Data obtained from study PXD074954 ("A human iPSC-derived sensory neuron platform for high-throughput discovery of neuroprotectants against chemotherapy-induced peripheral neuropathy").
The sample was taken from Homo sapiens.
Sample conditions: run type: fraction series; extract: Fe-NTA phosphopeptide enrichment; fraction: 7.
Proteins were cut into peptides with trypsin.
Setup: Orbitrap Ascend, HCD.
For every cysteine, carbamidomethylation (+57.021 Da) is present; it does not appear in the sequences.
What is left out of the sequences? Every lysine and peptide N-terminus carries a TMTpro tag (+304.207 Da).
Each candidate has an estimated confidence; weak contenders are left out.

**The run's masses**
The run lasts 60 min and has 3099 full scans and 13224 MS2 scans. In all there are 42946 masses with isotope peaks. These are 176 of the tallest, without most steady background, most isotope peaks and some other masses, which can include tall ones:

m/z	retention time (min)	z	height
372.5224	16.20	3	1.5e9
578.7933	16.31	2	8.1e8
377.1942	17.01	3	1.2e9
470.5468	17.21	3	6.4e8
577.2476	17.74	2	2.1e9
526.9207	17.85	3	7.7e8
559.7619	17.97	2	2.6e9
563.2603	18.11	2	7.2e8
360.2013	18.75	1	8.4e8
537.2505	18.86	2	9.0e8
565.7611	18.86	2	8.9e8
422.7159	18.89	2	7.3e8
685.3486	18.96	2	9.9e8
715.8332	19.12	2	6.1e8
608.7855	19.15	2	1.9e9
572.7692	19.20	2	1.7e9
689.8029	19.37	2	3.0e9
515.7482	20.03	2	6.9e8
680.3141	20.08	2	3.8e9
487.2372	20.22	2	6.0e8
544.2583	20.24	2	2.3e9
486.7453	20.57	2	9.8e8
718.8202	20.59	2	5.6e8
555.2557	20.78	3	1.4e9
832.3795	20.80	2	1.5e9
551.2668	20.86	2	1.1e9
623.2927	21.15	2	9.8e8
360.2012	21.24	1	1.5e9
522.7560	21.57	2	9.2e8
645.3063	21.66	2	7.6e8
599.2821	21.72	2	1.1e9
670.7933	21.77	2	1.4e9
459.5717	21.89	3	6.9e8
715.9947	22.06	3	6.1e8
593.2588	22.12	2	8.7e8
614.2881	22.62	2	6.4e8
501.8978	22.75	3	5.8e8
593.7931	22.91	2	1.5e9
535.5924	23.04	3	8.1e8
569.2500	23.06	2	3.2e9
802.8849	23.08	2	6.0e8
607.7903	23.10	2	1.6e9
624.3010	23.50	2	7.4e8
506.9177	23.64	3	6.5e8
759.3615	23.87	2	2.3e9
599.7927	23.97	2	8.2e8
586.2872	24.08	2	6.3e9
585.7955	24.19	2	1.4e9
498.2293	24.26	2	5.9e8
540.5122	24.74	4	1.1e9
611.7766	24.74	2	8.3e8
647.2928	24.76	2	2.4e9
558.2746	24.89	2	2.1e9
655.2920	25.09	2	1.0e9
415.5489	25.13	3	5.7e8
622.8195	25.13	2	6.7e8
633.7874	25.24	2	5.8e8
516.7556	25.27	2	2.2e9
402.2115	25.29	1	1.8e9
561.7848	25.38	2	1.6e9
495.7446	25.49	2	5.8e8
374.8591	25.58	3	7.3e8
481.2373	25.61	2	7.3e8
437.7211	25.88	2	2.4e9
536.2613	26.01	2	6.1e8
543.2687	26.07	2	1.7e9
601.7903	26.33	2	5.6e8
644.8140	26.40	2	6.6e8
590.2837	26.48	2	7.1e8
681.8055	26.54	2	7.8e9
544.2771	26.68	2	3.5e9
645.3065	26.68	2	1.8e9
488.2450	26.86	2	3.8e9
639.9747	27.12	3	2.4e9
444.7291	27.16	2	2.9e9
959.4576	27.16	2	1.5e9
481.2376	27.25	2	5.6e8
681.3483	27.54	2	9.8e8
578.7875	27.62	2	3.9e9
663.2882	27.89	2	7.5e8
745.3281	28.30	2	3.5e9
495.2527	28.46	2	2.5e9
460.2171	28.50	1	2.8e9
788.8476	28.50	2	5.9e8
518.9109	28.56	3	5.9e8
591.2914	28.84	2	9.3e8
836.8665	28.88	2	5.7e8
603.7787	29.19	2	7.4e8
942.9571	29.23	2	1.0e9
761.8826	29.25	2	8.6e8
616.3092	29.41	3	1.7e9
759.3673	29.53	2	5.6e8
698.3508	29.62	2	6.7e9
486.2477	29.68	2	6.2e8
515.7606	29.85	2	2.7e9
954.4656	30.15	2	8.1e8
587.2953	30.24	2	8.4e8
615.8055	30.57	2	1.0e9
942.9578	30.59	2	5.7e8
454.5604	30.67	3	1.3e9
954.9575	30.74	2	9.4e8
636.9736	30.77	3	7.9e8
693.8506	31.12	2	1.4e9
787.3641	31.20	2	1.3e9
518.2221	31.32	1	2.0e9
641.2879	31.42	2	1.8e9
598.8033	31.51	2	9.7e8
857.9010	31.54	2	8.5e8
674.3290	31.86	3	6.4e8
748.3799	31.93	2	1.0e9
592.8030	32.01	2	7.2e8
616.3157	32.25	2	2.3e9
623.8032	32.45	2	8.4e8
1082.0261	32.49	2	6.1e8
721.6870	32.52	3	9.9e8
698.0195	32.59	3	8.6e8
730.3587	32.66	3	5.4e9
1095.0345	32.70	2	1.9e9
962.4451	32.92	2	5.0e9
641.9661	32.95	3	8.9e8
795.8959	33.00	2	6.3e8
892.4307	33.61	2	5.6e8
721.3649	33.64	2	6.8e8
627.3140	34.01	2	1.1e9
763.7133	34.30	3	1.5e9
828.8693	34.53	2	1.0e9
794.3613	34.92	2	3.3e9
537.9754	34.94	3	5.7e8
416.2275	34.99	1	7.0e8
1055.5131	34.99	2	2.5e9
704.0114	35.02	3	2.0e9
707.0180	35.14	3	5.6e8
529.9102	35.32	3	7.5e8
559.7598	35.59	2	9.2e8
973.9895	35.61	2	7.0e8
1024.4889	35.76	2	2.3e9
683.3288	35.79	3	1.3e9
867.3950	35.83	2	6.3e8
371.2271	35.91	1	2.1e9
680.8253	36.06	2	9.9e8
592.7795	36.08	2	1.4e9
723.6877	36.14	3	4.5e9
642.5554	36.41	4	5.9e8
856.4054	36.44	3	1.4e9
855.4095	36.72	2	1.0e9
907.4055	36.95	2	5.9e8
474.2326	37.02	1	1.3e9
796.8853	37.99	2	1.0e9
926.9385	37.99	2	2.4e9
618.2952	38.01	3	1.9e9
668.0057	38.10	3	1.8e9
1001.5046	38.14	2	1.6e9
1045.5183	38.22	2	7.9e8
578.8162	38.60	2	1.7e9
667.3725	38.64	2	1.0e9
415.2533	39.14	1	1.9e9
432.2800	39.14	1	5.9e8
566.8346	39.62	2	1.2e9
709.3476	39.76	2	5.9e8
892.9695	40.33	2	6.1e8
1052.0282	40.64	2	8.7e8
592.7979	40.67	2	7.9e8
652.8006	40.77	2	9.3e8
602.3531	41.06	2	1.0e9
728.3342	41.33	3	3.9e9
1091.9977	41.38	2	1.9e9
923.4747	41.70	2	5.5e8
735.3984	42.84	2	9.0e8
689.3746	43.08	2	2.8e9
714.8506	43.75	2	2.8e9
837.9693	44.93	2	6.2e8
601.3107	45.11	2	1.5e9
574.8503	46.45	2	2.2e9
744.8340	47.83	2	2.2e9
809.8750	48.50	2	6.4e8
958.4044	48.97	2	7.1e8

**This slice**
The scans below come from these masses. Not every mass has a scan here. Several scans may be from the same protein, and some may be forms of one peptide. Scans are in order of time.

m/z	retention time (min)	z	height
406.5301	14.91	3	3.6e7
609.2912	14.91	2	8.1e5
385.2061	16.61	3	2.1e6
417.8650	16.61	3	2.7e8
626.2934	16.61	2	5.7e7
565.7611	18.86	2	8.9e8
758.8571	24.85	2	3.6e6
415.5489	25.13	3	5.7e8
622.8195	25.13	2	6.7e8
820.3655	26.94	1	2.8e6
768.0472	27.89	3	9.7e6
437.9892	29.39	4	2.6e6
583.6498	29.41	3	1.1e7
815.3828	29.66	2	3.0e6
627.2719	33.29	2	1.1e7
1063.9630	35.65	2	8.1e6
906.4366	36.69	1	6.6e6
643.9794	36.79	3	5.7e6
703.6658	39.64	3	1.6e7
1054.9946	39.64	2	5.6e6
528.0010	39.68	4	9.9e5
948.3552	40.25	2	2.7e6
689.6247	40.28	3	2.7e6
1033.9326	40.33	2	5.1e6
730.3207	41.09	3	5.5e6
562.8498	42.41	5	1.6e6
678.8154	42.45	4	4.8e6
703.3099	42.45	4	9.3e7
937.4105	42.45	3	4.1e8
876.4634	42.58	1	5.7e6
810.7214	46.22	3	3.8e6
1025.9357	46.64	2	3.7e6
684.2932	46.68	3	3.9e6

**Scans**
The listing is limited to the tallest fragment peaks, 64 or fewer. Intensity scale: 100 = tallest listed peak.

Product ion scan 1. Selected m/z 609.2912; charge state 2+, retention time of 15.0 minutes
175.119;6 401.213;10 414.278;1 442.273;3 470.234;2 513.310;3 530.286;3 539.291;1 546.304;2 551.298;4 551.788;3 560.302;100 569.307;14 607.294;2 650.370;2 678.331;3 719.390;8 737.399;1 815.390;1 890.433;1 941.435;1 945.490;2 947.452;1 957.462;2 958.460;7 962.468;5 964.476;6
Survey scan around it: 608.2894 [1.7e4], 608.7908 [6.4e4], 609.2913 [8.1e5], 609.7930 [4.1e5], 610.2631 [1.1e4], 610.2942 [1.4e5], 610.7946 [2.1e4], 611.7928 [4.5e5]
Likeliest peptide: HAHS[Phospho]PER (very strong)
Protein: VWFA and cache domain-containing protein 1 (CACHD1, Q5VU97)
Ion assignments: parent-H3PO4++ 560.30, y3 401.21, b4-H3PO4 719.39, y1 175.12, b1 442.27, b2 513.31, y6-H3PO4 678.33, b3 650.37, b6-H3PO4 945.49, y4-H3PO4 470.23, y5-H3PO4 607.29, a1 414.28

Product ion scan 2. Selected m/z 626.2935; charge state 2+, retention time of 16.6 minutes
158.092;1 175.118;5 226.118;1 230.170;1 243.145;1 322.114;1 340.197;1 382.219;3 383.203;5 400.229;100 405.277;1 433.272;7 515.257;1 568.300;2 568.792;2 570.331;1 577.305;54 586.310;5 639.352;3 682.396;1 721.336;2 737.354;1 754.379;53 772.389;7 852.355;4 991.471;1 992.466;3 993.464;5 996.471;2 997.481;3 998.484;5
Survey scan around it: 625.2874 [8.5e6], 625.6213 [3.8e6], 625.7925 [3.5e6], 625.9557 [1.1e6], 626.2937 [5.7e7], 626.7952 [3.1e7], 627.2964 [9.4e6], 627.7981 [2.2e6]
Likeliest peptide: QHS[Phospho]DPGAR (very strong)
Protein: Voltage-dependent calcium channel beta subunit-associated regulatory protein (CBARP, Q8N350)
Ion assignments: y4 400.23, parent-H3PO4++ 577.31, b4-H3PO4 754.38, b1 433.27, y4-NH3 383.20, y1 175.12, b4 852.36, y4-H2O 382.22, b3-H3PO4 639.35, y7-H3PO4 721.34, b2 570.33, y5 515.26, a1 405.28, y1-NH3 158.09, int(PGA) 226.12

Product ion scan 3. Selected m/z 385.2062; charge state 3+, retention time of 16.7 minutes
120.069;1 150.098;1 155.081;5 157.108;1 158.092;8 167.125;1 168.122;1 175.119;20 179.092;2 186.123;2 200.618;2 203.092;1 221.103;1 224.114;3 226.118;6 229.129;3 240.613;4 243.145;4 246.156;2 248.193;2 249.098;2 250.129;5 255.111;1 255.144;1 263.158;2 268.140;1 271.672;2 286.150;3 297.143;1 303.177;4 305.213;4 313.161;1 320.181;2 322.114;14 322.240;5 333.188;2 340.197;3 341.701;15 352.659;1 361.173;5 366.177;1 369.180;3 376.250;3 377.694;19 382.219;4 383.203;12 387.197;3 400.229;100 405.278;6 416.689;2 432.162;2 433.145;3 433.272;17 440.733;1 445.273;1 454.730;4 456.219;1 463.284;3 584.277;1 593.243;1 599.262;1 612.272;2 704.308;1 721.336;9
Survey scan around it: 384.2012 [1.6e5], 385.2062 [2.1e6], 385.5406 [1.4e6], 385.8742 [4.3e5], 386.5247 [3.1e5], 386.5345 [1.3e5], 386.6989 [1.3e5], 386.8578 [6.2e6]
Compared with scan 2, this peptide measures about 97.98 Da lighter. The peaks in common include that scan's b1, y1 and y4.
Likeliest peptide: QHS[Dehydrated]DPGAR (strong)
Protein: Voltage-dependent calcium channel beta subunit-associated regulatory protein (CBARP, Q8N350)
Ion assignments: y4 400.23, y1 175.12, b4++ 377.69, b1 433.27, int(HS[Dehydrated]D) 322.11, y4-NH3 383.20, y7 721.34, y1-NH3 158.09, a1 405.28, int(PGA) 226.12, y7++ 361.17, int(PG) 155.08, b6++ 454.73, tag ion 305.21, y4-H2O 382.22, y3 303.18, y3-NH3 286.15, b4-NH3++ 369.18, y2-NH3 229.13, y2 246.16, b3++ 320.18, y4++ 200.62, y7-NH3++ 352.66, y7-NH3 704.31, y6 584.28, y1-H2O 157.11

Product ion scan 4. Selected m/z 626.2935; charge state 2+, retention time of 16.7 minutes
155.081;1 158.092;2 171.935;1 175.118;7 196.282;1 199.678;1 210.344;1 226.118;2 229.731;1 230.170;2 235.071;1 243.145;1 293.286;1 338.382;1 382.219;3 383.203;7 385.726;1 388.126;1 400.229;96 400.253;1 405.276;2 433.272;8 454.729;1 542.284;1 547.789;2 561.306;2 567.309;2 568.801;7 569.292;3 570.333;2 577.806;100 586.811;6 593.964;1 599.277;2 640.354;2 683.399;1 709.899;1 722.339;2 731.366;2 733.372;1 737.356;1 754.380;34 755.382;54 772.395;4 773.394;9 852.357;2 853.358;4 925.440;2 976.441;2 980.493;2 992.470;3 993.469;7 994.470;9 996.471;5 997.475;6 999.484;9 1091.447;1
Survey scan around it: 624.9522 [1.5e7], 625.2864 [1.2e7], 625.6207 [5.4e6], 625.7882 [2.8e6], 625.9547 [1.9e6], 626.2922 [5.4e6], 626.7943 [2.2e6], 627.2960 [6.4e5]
The same precursor as scan 2 and at about the same time. Recurring here: that scan's b1, b2, b4, y1 and y4.
Likeliest peptide: QHS[Phospho]DPGAR (very strong)
Protein: Voltage-dependent calcium channel beta subunit-associated regulatory protein (CBARP, Q8N350)
Ion assignments: y4 400.23, b4-H3PO4 754.38, b1 433.27, y1 175.12, y4-NH3 383.20, y4-H2O 382.22, y1-NH3 158.09, b2 570.33, b4 852.36, int(PGA) 226.12, a1 405.28, b6-H3PO4++ 454.73

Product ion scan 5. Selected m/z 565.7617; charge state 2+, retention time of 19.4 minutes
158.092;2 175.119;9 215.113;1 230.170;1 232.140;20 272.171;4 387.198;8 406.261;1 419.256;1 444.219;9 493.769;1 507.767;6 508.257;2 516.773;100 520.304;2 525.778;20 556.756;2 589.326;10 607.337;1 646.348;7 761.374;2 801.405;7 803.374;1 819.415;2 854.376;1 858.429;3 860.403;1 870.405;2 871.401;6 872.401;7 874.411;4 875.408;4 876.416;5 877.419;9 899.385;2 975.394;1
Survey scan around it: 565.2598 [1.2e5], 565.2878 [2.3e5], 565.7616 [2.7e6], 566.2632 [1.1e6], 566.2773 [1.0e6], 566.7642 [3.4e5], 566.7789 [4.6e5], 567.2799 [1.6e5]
Likeliest peptide: TNS[Phospho]PDGR (very strong)
Protein: Synaptotagmin-17 (SYT17, Q9BSW7)
Ion assignments: parent-H3PO4++ 516.77, y2 232.14, b3-H3PO4 589.33, y1 175.12, y4 444.22, b5-H3PO4 801.41, b6-H3PO4 858.43, parent-H2O++ 556.76, b2 520.30, b5 899.39, y1-NH3 158.09, b1 406.26, y2-NH3 215.11

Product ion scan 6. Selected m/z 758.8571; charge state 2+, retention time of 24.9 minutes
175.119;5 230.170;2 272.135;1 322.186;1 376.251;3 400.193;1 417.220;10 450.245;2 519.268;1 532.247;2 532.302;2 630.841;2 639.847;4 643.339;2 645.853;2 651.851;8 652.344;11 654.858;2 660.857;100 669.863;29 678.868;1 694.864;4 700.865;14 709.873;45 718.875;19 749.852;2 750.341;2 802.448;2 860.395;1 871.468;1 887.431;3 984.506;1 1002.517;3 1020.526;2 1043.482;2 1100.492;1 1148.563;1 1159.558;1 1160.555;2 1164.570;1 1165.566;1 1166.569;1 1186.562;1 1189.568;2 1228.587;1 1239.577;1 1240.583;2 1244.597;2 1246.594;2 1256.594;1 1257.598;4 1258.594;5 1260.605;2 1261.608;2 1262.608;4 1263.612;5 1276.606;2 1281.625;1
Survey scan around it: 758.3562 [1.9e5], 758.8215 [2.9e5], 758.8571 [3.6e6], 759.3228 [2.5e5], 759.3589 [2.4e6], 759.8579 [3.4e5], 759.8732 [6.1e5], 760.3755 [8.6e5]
Likeliest peptide: ASS[Phospho]NQIDQNR (strong)
Protein: Tetratricopeptide repeat protein 14 (TTC14, Q96N46)
Ion assignments: parent-H3PO4++ 709.87, y3 417.22, y1 175.12, b1 376.25, b7-H3PO4 1002.52, y7 887.43, parent-H2O++ 749.85, y4 532.25, parent-NH3++ 750.34, y9-H3PO4 1043.48, b3-H3PO4 532.30, b7 1100.49, y2-NH3 272.14, y3-NH3 400.19

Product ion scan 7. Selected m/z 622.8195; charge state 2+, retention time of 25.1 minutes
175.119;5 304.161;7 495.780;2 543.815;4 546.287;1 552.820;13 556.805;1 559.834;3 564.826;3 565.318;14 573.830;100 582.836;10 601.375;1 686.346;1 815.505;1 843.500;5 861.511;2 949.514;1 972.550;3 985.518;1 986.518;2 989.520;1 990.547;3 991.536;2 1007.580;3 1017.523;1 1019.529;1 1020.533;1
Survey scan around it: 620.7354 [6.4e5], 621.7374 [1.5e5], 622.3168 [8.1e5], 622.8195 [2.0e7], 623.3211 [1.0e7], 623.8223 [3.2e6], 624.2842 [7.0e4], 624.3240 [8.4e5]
Likeliest peptide: RAS[Phospho]LEER (very strong)
Protein: Peroxisome biogenesis factor 10 (PEX10, O60683)
Ion assignments: parent-H3PO4++ 573.83, y2 304.16, y1 175.12, b5-H3PO4 843.50, b6-H3PO4 972.55, y6-H3PO4 686.35, b3-H3PO4 601.38, y4 546.29

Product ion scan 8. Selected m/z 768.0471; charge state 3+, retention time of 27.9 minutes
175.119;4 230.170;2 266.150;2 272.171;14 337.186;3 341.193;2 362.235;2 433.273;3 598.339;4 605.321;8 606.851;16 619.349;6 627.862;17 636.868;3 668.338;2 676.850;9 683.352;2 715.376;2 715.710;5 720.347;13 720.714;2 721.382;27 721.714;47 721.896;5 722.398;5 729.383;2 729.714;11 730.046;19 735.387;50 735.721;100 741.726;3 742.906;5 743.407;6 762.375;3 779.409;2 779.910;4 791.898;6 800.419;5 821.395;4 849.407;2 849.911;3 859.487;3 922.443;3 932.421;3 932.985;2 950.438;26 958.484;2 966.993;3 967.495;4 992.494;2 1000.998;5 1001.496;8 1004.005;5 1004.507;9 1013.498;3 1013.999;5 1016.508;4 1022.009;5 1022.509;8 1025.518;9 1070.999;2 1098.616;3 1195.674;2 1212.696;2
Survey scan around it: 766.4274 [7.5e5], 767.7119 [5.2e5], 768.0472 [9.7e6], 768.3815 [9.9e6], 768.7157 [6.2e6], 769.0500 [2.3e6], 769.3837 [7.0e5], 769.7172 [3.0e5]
Likeliest peptide: GAGDDTEPPAAPARPRS[Phospho]PR (very strong)
Protein: Voltage-dependent calcium channel beta subunit-associated regulatory protein (CBARP, Q8N350)
Ion assignments: parent-H3PO4+++ M+1 735.72, parent-H3PO4+++ 735.39, b7 950.44, y12-H3PO4++ 627.86, y2 272.17, b5 720.35, y12++ 676.85, b4 605.32, y14-H3PO4++ M+1 743.41, y14++ 791.90, y14-H3PO4++ 742.91, y15-H3PO4++ 800.42, y8 1016.51, b17-H3PO4++ M+1 967.50, b6 821.40, y1 175.12, a7 922.44, b17-H3PO4++ 966.99, y15++ M+1 849.91, parent-NH3+++ 762.38, int(PPAA) 337.19, b7-H2O 932.42, b2 433.27, y12-NH3++ 668.34, int(PPA) 266.15, y3-H3PO4 341.19, y15++ 849.41, b1 362.24

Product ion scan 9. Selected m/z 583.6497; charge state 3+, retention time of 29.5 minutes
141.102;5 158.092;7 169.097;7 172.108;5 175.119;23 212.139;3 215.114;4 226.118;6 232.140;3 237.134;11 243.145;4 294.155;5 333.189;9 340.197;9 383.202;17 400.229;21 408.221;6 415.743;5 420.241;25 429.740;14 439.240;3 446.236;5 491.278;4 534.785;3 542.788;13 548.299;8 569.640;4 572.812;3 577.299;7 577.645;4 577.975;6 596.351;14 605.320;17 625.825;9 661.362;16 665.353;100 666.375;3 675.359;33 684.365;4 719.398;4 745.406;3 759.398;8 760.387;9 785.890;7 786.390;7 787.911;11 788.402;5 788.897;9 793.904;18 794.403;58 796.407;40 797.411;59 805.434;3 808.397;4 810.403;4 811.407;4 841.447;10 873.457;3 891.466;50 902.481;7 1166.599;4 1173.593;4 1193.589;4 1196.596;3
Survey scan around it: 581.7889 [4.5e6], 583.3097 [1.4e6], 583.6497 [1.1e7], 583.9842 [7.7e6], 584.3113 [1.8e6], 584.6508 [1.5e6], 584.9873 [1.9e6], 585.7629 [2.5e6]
Likeliest peptide: DAGGPRPES[Dehydrated]PVPAGR (strong)
Protein: Phosphatidylserine synthase 2 (PTDSS2, Q9BVG9)
Ion assignments: y14++ 665.35, y9 891.47, b11++ 675.36, b1 420.24, y1 175.12, y4 400.23, y4-NH3 383.20, b4 605.32, y6 596.35, b6++ 429.74, b8++ 542.79, b14++ 787.91, b6-NH3 841.45, y7++ 333.19, b10++ 625.83, b3 548.30, b13++ 759.40, y1-NH3 158.09, b9++ 577.30, int(PA) 169.10, parent-NH3+++ 577.98, int(PAG) 226.12, int(PA-CO) 141.10, y9++ 446.24, y2-NH3 215.11, parent-H2O+++ 577.65, b2 491.28, b5-H2O 684.37, y2 232.14, y11++ 572.81, y9-H2O 873.46

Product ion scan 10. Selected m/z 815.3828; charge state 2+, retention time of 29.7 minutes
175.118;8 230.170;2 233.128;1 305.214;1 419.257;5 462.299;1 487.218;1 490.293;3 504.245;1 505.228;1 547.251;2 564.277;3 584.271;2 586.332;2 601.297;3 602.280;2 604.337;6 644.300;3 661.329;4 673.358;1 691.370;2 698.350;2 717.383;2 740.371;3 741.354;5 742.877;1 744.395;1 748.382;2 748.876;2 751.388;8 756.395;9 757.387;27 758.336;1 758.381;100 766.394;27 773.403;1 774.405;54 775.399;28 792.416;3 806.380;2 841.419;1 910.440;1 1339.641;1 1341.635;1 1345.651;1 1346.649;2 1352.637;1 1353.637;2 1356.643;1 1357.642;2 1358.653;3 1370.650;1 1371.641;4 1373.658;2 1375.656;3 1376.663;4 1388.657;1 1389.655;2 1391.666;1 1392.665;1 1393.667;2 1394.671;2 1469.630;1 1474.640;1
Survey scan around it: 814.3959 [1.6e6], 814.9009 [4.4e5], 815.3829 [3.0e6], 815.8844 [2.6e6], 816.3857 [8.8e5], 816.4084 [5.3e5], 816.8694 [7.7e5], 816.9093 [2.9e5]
Likeliest peptide: NANST[Phospho]PPPYER (very strong)
Protein: RNA-binding protein 14 (RBM14, Q96PK6)
Ion assignments: y6 758.38, b5-H3PO4 774.41, parent-H3PO4++ 766.39, y1 175.12, b3 604.34, y6-NH3 741.35, b1 419.26, y5 661.33, y6-H2O 740.37, y4 564.28, b2 490.29, y5-NH3 644.30, b4 691.37, b3-H2O 586.33, parent-H2O++ 806.38, int(PPPYE) 584.27, y4-NH3 547.25, y7-H3PO4 841.42, int(PPYE) 487.22, tag ion 305.21, a2 462.30, b4-H2O 673.36

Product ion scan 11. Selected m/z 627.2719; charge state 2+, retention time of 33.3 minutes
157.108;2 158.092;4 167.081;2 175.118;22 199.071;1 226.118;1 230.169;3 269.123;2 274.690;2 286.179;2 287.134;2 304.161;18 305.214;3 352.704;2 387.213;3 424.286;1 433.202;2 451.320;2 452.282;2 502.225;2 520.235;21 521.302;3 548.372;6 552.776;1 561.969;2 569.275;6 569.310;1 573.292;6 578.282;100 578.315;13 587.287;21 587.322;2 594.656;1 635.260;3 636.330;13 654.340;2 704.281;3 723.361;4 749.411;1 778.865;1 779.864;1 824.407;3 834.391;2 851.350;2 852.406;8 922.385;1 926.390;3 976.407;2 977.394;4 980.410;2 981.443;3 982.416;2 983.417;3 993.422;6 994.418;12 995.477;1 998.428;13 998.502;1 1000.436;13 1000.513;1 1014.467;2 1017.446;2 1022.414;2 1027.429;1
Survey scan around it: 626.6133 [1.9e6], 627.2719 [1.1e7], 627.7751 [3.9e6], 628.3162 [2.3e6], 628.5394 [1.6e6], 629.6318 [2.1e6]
Likeliest peptide: FS[Phospho]DSEER (very strong)
Protein: NEDD4-binding protein 1 (N4BP1, O75113)
Ion assignments: parent-H3PO4++ 578.28, y1 175.12, y4 520.24, y2 304.16, b3-H3PO4 636.33, b5-H3PO4 852.41, y1-NH3 158.09, b4-H3PO4 723.36, b2-H3PO4 521.30, y5 635.26, b6-H3PO4 981.44, y6-H3PO4 704.28, tag ion 305.21, b1 452.28, y4-H2O 502.23, y2-NH3 287.13, y1-H2O 157.11, y3 433.20, a1 424.29

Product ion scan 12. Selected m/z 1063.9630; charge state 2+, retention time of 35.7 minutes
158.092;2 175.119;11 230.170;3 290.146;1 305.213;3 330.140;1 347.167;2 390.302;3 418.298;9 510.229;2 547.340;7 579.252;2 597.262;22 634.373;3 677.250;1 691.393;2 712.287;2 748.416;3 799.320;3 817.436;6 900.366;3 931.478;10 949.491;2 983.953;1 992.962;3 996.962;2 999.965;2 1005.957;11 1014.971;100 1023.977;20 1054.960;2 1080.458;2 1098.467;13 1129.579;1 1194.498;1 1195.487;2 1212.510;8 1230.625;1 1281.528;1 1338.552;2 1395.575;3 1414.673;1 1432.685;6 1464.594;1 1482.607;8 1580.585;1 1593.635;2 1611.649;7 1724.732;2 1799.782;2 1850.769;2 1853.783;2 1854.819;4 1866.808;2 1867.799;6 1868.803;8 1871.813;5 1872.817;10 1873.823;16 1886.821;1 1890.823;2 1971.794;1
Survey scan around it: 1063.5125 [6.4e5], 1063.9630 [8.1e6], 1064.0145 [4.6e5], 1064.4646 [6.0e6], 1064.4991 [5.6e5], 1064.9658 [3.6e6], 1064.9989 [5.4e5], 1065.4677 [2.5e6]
Likeliest peptide: LESGGS[Phospho]NPTTSDSYGDR (very strong)
Protein: Protein phosphatase 1 regulatory subunit 12B (PPP1R12B, O60237)
Ion assignments: parent-H3PO4++ 1014.97, y5 597.26, y10 1098.47, y1 175.12, b7-H3PO4 931.48, b1 418.30, y11 1212.51, y15-H3PO4 1482.61, y16-H3PO4 1611.65, b2 547.34, b6-H3PO4 817.44, b12-H3PO4 1432.69, b16-H3PO4 1854.82, tag ion 305.21, y7 799.32, a1 390.30, y14-H3PO4 1395.58, b3 634.37, y8 900.37, b5 748.42, y10-H2O 1080.46, y6 712.29, y13-H3PO4 1338.55, b4 691.39, y11-NH3 1195.49, parent-H2O++ 1054.96, y5-H2O 579.25, y3 347.17, y4 510.23, y1-NH3 158.09, b10-H3PO4 1230.63, y12-H3PO4 1281.53, b9-H3PO4 1129.58, y3-NH3 330.14, y15 1580.59, y2 290.15, y11-H2O 1194.50

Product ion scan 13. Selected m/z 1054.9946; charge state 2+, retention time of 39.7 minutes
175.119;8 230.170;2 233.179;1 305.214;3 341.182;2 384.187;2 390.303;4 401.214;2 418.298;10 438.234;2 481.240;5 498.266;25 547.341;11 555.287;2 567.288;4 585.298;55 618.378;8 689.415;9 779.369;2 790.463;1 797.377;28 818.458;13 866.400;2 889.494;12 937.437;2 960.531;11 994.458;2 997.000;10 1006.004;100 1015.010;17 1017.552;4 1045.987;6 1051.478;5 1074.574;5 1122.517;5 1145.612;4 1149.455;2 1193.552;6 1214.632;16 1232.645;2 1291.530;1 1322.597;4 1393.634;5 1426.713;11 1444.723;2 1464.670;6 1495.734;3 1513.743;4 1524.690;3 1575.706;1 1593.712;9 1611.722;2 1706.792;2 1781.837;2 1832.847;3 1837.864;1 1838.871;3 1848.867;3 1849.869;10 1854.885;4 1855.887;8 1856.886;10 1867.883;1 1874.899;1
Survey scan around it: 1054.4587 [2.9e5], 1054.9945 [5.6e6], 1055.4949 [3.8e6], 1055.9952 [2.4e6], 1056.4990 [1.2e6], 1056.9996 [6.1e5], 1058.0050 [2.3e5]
Likeliest peptide: LEAAEAAGGAS[Phospho]PDSPPER (very strong)
Protein: Voltage-dependent calcium channel beta subunit-associated regulatory protein (CBARP, Q8N350)
Ion assignments: parent-H3PO4++ 1006.00, y5 585.30, y7 797.38, y4 498.27, b11-H3PO4 1214.63, b5 818.46, b6 889.49, b7 960.53, b13-H3PO4 1426.71, b2 547.34, b1 418.30, b14-H2O 1593.71, b4 689.42, b3 618.38, y1 175.12, y16-H3PO4 1464.67, y13-H3PO4 1193.55, parent-H2O++ 1045.99, y4-NH3 481.24, y11-H3PO4 1051.48, b9 1074.57, y15-H3PO4 1393.63, y12-H3PO4 1122.52, b8 1017.55, y14-H3PO4 1322.60, b14-H3PO4 1513.74, a1 390.30, y5-H2O 567.29, b10 1145.61, b13 1524.69, tag ion 305.21, y7-H2O 779.37, y8-H3PO4 866.40, y10-H3PO4 994.46, b14 1611.72, y3 401.21, y11 1149.46, y9-H3PO4 937.44, y3-NH3 384.19, y13 1291.53, a5 790.46

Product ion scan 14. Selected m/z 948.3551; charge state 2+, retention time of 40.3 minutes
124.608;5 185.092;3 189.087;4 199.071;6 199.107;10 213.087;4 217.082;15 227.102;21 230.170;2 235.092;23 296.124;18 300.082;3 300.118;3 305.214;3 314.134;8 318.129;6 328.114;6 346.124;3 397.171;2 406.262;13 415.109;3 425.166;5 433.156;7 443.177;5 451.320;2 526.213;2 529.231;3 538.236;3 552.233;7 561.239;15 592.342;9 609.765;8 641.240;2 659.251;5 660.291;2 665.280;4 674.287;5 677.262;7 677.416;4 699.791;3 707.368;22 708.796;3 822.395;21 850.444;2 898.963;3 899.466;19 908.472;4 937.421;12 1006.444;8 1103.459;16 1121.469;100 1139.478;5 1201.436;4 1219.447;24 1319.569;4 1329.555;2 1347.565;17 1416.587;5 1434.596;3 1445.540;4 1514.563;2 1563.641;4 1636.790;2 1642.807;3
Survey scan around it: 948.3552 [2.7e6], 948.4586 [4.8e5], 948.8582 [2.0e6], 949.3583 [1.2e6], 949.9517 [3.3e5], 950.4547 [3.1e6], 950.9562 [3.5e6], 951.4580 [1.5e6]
Likeliest peptide: TWDDDS[Phospho]DPESETD (very strong)
Protein: F-box/WD repeat-containing protein 9 (FBXW9, Q5XUX1)
Ion assignments: b7-H3PO4 1121.47, b7 1219.45, y2 235.09, b3 707.37, int(PE) 227.10, b4 822.40, int(PES-H2O) 296.12, b9-H3PO4 1347.57, y2-H2O 217.08, b1 406.26, b5 937.42, int(PE-CO) 199.11, b2 592.34, int(PES) 314.13, b6-H3PO4 1006.44, y4-H2O 433.16, y6 677.26, int(SET) 318.13, y6-H2O 659.25, int(PESE) 443.18, int(DP) 213.09, b11-H3PO4 1563.64, b9 1445.54, b7-H2O 1201.44, int(DP-CO) 185.09, b10-H3PO4 1434.60, y3-H2O 346.12, int(SET-H2O) 300.12, tag ion 305.21, b10-H2O 1514.56

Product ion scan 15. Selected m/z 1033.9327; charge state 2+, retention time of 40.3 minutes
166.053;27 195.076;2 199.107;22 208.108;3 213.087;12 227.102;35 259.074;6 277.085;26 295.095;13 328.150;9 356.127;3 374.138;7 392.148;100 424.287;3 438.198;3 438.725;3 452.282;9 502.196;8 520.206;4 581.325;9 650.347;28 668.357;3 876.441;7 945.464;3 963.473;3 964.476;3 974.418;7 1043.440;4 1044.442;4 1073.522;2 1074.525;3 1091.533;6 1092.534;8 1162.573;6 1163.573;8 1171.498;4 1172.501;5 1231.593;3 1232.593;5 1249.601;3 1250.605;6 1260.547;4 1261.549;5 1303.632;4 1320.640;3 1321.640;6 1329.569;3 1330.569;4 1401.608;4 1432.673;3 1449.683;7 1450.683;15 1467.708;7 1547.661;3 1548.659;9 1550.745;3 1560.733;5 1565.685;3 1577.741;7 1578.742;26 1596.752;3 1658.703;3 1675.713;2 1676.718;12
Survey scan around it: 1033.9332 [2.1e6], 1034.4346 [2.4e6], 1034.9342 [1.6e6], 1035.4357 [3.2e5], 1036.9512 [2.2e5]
Likeliest peptide: FES[Phospho]PESQASAEQPEM[Oxidation] (very strong)
Protein: Vacuolar protein sorting-associated protein 26A (VPS26A, O75436)
Ion assignments: y3 392.15, int(PE) 227.10, b3-H3PO4 650.35, y1 166.05, y2-H2O 277.09, int(PE-CO) 199.11, y2 295.10, y3-CH4SO 328.15, b2 581.33, b1 452.28, y4-H2O 502.20, b8-H3PO4 M+1 1163.57, b5-H3PO4 876.44, b5 974.42, y3-H2O 374.14, b11-H3PO4 1449.68, b12-H3PO4 1577.74, b8-H3PO4 1162.57, b7-H3PO4 1091.53, b7-H2O M+1 1172.50, b8 M+1 1261.55, b9-H2O M+1 1330.57, b6-H2O M+1 1044.44, b7-H2O 1171.50, b6-H2O 1043.44, b8 1260.55, y4 520.21, b12-NH3 1658.70, b9-H3PO4 1249.60, a1 424.29, b9-H2O 1329.57, b11 1547.66, b6-H3PO4 M+1 964.48, b6-H3PO4 963.47, b10-H3PO4 1320.64, b12 1675.71

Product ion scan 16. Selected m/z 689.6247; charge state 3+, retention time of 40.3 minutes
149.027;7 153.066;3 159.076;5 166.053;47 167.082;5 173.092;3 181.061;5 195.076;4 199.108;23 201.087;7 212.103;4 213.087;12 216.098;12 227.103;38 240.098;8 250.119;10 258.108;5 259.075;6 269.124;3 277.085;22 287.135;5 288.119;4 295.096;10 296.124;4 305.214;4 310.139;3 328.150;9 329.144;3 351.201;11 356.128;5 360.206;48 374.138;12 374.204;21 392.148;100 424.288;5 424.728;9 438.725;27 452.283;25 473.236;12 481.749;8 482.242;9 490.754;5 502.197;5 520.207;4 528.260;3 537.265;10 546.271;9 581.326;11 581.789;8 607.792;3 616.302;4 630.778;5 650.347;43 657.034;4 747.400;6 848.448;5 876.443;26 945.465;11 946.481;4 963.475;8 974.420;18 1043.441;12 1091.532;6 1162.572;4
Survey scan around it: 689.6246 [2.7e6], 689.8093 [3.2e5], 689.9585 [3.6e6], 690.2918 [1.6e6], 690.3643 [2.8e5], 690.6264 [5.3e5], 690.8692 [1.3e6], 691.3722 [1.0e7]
The same neutral mass as scan 15, in a different charge state and at about the same time. The peaks in common include scan 15's b1, b2, b5, y1, y2, y3 and y4.
Likeliest peptide: FES[Phospho]PESQASAEQPEM[Oxidation] (very strong)
Protein: Vacuolar protein sorting-associated protein 26A (VPS26A, O75436)
Ion assignments: y3 392.15, y1 166.05, b3-H3PO4 650.35, int(PE) 227.10, b5-H3PO4 876.44, b1 452.28, int(PE-CO) 199.11, y2-H2O 277.09, b5 974.42, y3-H2O 374.14, b6-H2O 1043.44, int(SQ) 216.10, b2 581.33, y2 295.10, y3-CH4SO 328.15, b6-H3PO4 963.48, int(EQ-H2O) 240.10, int(AE) 201.09, b4-H3PO4 747.40, b7-H3PO4 1091.53, y4-H2O 502.20, int(AS) 159.08, int(EQ) 258.11, a1 424.29, int(SQA) 287.14, b8-H3PO4 1162.57, int(SAE) 288.12, y4 520.21, tag ion 305.21, int(AEQ) 329.14, int(AE-CO) 173.09, int(SQA-H2O) 269.12

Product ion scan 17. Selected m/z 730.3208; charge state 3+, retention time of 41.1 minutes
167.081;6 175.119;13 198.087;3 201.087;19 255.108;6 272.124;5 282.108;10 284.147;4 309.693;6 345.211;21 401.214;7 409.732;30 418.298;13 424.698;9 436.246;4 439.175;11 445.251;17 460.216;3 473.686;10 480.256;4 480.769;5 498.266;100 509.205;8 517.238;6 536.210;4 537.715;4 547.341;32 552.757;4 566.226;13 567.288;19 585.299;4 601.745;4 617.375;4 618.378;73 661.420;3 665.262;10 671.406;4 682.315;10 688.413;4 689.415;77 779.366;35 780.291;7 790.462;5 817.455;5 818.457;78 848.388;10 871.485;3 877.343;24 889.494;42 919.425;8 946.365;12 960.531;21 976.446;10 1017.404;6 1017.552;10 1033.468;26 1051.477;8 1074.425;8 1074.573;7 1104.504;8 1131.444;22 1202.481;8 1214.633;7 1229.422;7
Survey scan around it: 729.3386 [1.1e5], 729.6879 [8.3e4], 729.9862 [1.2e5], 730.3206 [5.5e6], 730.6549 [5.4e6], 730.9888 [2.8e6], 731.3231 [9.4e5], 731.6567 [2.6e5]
Against scan 13, the neutral mass is about 79.97 Da heavier. The peaks in common include that scan's b5, b6, b7, b8, b9, y1, y3 and y4. Shifted by that mass: that scan's y5 to 665.26, y7 to 877.34, y11 to 1229.42.
Likeliest peptide: LEAAEAAGGAS[Phospho]PDS[Phospho]PPER (very strong)
Protein: Voltage-dependent calcium channel beta subunit-associated regulatory protein (CBARP, Q8N350)
Ion assignments: y4 498.27, b5 818.46, b4 689.42, b3 618.38, b6 889.49, y7-H3PO4 779.37, b2 547.34, y7 877.34, y11-H3PO4 1131.44, b7 960.53, int(EA) 201.09, y5-H3PO4 567.29, b1 418.30, y11-H3PO4++ 566.23, y1 175.12, y8-H3PO4 946.37, y7++ 439.18, y6-H3PO4 682.32, b8 1017.55, y8-H3PO4++ 473.69, y5 665.26, y9-H3PO4++ 509.21, y12-H3PO4 1202.48, y10-H3PO4 1074.43, y11 1229.42, y3 401.21, b9 1074.57, y6 780.29, b11-H3PO4 1214.63, y9-H3PO4 1017.40, a5 790.46, int(EAA) 272.12, y12-H3PO4++ 601.75, b4-H2O 671.41, y5-H3PO4++ 284.15, y10-H3PO4++ 537.72, y4-H2O 480.26, a4 661.42, b6-H2O 871.49

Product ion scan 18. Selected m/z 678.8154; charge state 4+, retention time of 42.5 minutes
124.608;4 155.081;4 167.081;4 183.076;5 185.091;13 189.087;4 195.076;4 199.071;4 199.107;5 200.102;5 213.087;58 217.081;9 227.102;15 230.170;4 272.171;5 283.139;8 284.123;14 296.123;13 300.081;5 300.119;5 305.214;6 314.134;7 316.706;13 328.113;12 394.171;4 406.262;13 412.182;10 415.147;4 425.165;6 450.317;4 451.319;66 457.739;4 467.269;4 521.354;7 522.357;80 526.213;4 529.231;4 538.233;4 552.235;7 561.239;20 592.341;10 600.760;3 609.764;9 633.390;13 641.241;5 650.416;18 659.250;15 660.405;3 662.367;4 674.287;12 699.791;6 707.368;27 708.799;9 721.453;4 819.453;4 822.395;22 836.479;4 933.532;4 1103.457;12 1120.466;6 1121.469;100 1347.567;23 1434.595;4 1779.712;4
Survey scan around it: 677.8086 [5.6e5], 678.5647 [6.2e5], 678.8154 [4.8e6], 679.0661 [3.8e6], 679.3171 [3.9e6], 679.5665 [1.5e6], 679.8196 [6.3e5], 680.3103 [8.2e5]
Compared with scan 14, the neutral mass is about 816.54 Da heavier. Recurring here: that scan's b1, b2, b3 and b4.
Likeliest peptide: TWDDDS[Dehydrated]DPESETDPDAQAK (moderate)
Protein: F-box/WD repeat-containing protein 9 (FBXW9, Q5XUX1), if the peptide is right
Ion assignments: b7 1121.47, y2 522.36, y1 451.32, int(DP) 213.09, b3 707.37, b9 1347.57, b4 822.40, y3 650.42, int(PESETD) 659.25, int(PE) 227.10, int(PDA) 284.12, y3-NH3 633.39, int(PES-H2O) 296.12, int(DP-CO) 185.09, b1 406.26, b7-H2O 1103.46, int(DPD) 328.11, int(PDAQ) 412.18, b2 592.34, int(ES) 217.08, int(PES) 314.13, tag ion 305.21, int(DDS[Dehydrated]) 300.08, int(AQ) 200.10, int(PE-CO) 199.11, int(ES-CO) 189.09, int(ES-H2O) 199.07, y6 933.53, b10 1434.60, y4 721.45, y6++ 467.27, b13 1779.71, y5 836.48, y5-NH3 819.45

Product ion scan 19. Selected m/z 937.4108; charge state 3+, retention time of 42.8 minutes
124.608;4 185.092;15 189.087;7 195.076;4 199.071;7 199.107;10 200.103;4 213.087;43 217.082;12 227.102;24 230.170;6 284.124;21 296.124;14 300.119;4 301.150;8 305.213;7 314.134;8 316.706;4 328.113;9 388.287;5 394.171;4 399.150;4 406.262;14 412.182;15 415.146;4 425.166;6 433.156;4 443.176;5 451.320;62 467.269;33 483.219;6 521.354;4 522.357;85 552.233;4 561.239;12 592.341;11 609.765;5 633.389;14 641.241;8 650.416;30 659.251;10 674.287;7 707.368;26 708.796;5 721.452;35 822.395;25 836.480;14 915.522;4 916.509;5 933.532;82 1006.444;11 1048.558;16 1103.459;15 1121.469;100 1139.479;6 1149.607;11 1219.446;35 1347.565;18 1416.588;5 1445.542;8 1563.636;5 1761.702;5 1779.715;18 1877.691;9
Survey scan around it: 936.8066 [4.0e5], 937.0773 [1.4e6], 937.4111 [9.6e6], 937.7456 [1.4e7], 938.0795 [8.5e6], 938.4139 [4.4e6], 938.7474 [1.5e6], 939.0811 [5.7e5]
Relative to scan 14, the neutral mass is about 914.51 Da heavier. The peaks in common include scan 14's b1, b2, b3, b4, b7 and b9. Moved by the same mass: that scan's y2 to 1149.61 (y8 here).
Likeliest peptide: TWDDDS[Phospho]DPESETDPDAQAK (very strong)
Protein: F-box/WD repeat-containing protein 9 (FBXW9, Q5XUX1)
Ion assignments: b7-H3PO4 1121.47, y2 522.36, y6 933.53, y1 451.32, int(DP) 213.09, b7 1219.45, y4 721.45, y6++ 467.27, y3 650.42, b3 707.37, b4 822.40, int(PE) 227.10, int(PDA) 284.12, b13-H3PO4 1779.72, b9-H3PO4 1347.57, y7 1048.56, int(PDAQ) 412.18, int(DP-CO) 185.09, b1 406.26, y5 836.48, y3-NH3 633.39, int(PES-H2O) 296.12, int(ES) 217.08, y8 1149.61, b2 592.34, b6-H3PO4 1006.44, int(PESETD) 659.25, int(PE-CO) 199.11, int(DPD) 328.11, b13 1877.69, int(PES) 314.13, b9 1445.54, int(ES-CO) 189.09, int(ES-H2O) 199.07, tag ion 305.21, int(PDAQA) 483.22, b11-H3PO4 1563.64, int(PESE) 443.18, y6-NH3 916.51, y6-H2O 915.52, int(SETD) 433.16, int(DPDA) 399.15, int(AQ) 200.10

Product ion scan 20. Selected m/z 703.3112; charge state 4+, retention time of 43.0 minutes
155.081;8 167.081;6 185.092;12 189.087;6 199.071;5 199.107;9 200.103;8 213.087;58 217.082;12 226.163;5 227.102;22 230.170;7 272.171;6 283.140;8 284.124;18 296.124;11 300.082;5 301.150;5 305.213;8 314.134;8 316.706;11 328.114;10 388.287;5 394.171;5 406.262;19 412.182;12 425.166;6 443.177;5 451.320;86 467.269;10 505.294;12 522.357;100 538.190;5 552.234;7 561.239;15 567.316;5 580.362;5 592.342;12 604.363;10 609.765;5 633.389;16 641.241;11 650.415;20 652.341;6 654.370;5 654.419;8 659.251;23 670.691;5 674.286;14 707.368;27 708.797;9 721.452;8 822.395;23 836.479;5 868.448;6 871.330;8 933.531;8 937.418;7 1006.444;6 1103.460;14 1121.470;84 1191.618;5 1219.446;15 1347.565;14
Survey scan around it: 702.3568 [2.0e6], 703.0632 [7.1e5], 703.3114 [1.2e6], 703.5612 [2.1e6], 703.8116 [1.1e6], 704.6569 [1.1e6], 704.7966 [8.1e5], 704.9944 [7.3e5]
Same neutral mass as scan 19, in a different charge state and at about the same time. The peaks in common include that scan's b7, y1, y2, y3, y4, y5, y6 and y6++.
Likeliest peptide: TWDDDS[Phospho]DPESETDPDAQAK (very strong)
Protein: F-box/WD repeat-containing protein 9 (FBXW9, Q5XUX1)
Ion assignments: y2 522.36, y1 451.32, b7-H3PO4 1121.47, int(DP) 213.09, b3 707.37, int(PESETD) 659.25, b4 822.40, int(PE) 227.10, y3 650.42, b1 406.26, int(PDA) 284.12, y3-NH3 633.39, b7 1219.45, b9-H3PO4 1347.57, int(DP-CO) 185.09, int(ES) 217.08, b2 592.34, int(PDAQ) 412.18, int(PES-H2O) 296.12, int(DPD) 328.11, y6++ 467.27, int(PE-CO) 199.11, y6 933.53, int(AQ) 200.10, int(PES) 314.13, tag ion 305.21, y4 721.45, b5 937.42, b6-H3PO4 1006.44, int(ES-CO) 189.09, int(PESE) 443.18, y1++ 226.16, int(ES-H2O) 199.07, y5 836.48

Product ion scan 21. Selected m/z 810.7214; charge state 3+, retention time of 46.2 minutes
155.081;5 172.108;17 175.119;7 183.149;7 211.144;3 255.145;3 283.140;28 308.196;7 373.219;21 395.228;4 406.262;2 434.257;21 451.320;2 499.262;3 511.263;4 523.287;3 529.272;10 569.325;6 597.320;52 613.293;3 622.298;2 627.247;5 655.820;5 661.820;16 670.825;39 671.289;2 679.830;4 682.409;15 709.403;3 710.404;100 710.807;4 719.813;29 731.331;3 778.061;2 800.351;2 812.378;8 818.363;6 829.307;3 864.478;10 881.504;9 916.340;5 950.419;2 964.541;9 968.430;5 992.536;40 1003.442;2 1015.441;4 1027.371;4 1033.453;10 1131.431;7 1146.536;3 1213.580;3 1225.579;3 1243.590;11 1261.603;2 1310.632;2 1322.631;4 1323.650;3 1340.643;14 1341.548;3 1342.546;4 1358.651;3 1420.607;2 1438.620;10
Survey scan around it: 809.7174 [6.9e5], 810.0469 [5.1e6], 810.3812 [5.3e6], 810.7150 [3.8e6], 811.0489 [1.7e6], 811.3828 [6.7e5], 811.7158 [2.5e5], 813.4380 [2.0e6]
Likeliest peptide: EYIPGQPPLSQSSDSS[Phospho]PTR (moderate); or EYIPGQPPLSQSSDS[Phospho]SPTR (very weak)
Protein: Bifunctional glutamate/proline--tRNA ligase (EPRS1, P07814)
Ion assignments, assuming the first: b3 710.40, b2 597.32, b6 992.54, y13-H3PO4++ 670.83, y13++ 719.81, int(PGQ) 283.14, b1 434.26, y3 373.22, a3 682.41, y13-H3PO4 1340.64, y12-H3PO4 1243.59, b5 864.48, y10-H3PO4 1033.45, y13 1438.62, y5-H3PO4 529.27, a6 964.54, int(IP-CO) 183.15, int(PPL) 308.20, y10 1131.43, y1 175.12, y8-H3PO4 818.36, a2 569.33, y8 916.34, int(PG) 155.08, y5 627.25, int(PPLS) 395.23, y13-H2O++ 710.81, y9-NH3 1027.37, int(PPLSQ) 523.29, int(IP) 211.14, y11-H3PO4 1146.54, y7-H3PO4 731.33, y7 829.31, parent-H3PO4+++ 778.06, a1 406.26, y13-H2O 1420.61, y12-H3PO4++ 622.30, y12++ 671.29

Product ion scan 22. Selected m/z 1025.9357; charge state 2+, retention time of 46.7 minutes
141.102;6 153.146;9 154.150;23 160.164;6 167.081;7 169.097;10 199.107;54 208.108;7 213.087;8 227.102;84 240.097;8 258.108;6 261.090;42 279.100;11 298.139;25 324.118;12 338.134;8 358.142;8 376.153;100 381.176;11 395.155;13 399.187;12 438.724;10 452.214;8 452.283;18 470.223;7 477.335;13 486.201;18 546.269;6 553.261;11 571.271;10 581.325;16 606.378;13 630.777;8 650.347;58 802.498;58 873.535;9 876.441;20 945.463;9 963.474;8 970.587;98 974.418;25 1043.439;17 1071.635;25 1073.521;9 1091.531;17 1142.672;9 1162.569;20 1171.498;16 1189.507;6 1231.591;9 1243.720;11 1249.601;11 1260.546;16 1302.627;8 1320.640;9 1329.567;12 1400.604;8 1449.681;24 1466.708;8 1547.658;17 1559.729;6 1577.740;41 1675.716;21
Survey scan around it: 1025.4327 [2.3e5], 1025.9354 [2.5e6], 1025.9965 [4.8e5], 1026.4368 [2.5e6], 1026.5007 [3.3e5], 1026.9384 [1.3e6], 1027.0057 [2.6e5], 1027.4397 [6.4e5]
Against scan 15, this peptide measures about 15.99 Da lighter. Recurring here: that scan's b1, b2, b5, b8, b11 and b12. Moved by the same mass: scan 15's y2 to 279.10, y3 to 376.15.
Likeliest peptide: FES[Phospho]PESQASAEQPEM (very strong)
Protein: Vacuolar protein sorting-associated protein 26A (VPS26A, O75436)
Ion assignments: y3 376.15, int(PE) 227.10, b3-H3PO4 650.35, int(PE-CO) 199.11, y2-H2O 261.09, b12-H3PO4 1577.74, b5 974.42, b11-H3PO4 1449.68, b12 1675.72, b5-H3PO4 876.44, b8-H3PO4 1162.57, b1 452.28, y4-H2O 486.20, b7-H3PO4 1091.53, b11 1547.66, b6-H2O 1043.44, b8 1260.55, b2 581.33, b7-H2O 1171.50, b9-H2O 1329.57, b9-H3PO4 1249.60, y2 279.10, b10-H3PO4 1320.64, b10-H2O 1400.60, b6-H3PO4 963.47, int(EQ-H2O) 240.10, y3-H2O 358.14, int(EQ) 258.11, b7 1189.51

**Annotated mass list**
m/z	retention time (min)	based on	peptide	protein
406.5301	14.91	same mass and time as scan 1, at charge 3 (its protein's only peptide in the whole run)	HAHS[Phospho]PER	CACHD1 (rests on one peptide)
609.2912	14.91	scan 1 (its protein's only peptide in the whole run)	HAHS[Phospho]PER	CACHD1 (rests on one peptide)
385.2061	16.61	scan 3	QHS[Dehydrated]DPGAR	CBARP
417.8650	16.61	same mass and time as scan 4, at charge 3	QHS[Phospho]DPGAR	CBARP
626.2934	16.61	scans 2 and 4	QHS[Phospho]DPGAR	CBARP
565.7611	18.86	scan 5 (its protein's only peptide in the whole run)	TNS[Phospho]PDGR	SYT17 (rests on one peptide)
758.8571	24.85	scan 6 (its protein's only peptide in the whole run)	ASS[Phospho]NQIDQNR	TTC14 (rests on one peptide)
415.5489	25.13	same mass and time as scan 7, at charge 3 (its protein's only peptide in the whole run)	RAS[Phospho]LEER	PEX10 (rests on one peptide)
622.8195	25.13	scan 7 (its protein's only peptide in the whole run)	RAS[Phospho]LEER	PEX10 (rests on one peptide)
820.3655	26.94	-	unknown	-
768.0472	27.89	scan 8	GAGDDTEPPAAPARPRS[Phospho]PR	CBARP
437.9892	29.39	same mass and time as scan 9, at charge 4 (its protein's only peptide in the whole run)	DAGGPRPES[Dehydrated]PVPAGR	PTDSS2 (rests on one peptide)
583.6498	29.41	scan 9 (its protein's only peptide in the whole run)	DAGGPRPES[Dehydrated]PVPAGR	PTDSS2 (rests on one peptide)
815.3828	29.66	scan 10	NANST[Phospho]PPPYER	RBM14
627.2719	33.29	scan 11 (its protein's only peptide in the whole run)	FS[Phospho]DSEER	N4BP1 (rests on one peptide)
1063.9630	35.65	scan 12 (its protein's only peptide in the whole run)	LESGGS[Phospho]NPTTSDSYGDR	PPP1R12B (rests on one peptide)
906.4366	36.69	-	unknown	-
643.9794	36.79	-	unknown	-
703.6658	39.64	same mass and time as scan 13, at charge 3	LEAAEAAGGAS[Phospho]PDSPPER	CBARP
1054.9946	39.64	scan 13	LEAAEAAGGAS[Phospho]PDSPPER	CBARP
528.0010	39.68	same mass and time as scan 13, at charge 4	LEAAEAAGGAS[Phospho]PDSPPER	CBARP
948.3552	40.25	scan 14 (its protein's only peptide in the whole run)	TWDDDS[Phospho]DPESETD	FBXW9 (rests on one peptide)
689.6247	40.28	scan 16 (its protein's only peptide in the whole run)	FES[Phospho]PESQASAEQPEM[Oxidation]	VPS26A (rests on one peptide)
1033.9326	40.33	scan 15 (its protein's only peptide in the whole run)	FES[Phospho]PESQASAEQPEM[Oxidation]	VPS26A (rests on one peptide)
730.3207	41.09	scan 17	LEAAEAAGGAS[Phospho]PDS[Phospho]PPER	CBARP
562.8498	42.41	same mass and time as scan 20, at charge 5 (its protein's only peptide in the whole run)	TWDDDS[Phospho]DPESETDPDAQAK	FBXW9 (rests on one peptide)
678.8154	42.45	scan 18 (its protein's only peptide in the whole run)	TWDDDS[Dehydrated]DPESETDPDAQAK (uncertain)	FBXW9, if the peptide is right (rests on one peptide)
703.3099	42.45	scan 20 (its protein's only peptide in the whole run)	TWDDDS[Phospho]DPESETDPDAQAK	FBXW9 (rests on one peptide)
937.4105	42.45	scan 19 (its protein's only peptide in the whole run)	TWDDDS[Phospho]DPESETDPDAQAK	FBXW9 (rests on one peptide)
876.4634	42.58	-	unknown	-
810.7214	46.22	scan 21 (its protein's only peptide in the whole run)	EYIPGQPPLSQSSDSS[Phospho]PTR (site uncertain)	EPRS1 (rests on one peptide)
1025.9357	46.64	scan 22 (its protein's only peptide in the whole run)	FES[Phospho]PESQASAEQPEM	VPS26A (rests on one peptide)
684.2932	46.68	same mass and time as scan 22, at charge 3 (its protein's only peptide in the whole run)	FES[Phospho]PESQASAEQPEM	VPS26A (rests on one peptide)

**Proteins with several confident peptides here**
- Scans 2, 3, 4, 8, 13 and 17: 3 peptides of Voltage-dependent calcium channel beta subunit-associated regulatory protein (CBARP, Q8N350). These scans cover residues 386-403, 512-530 and 586-593 of its 705 residues.
- Scans 14, 19 and 20: 2 peptides of F-box/WD repeat-containing protein 9 (FBXW9, Q5XUX1). These scans cover residues 13-31 of its 458 residues. Scan 18 may belong here too.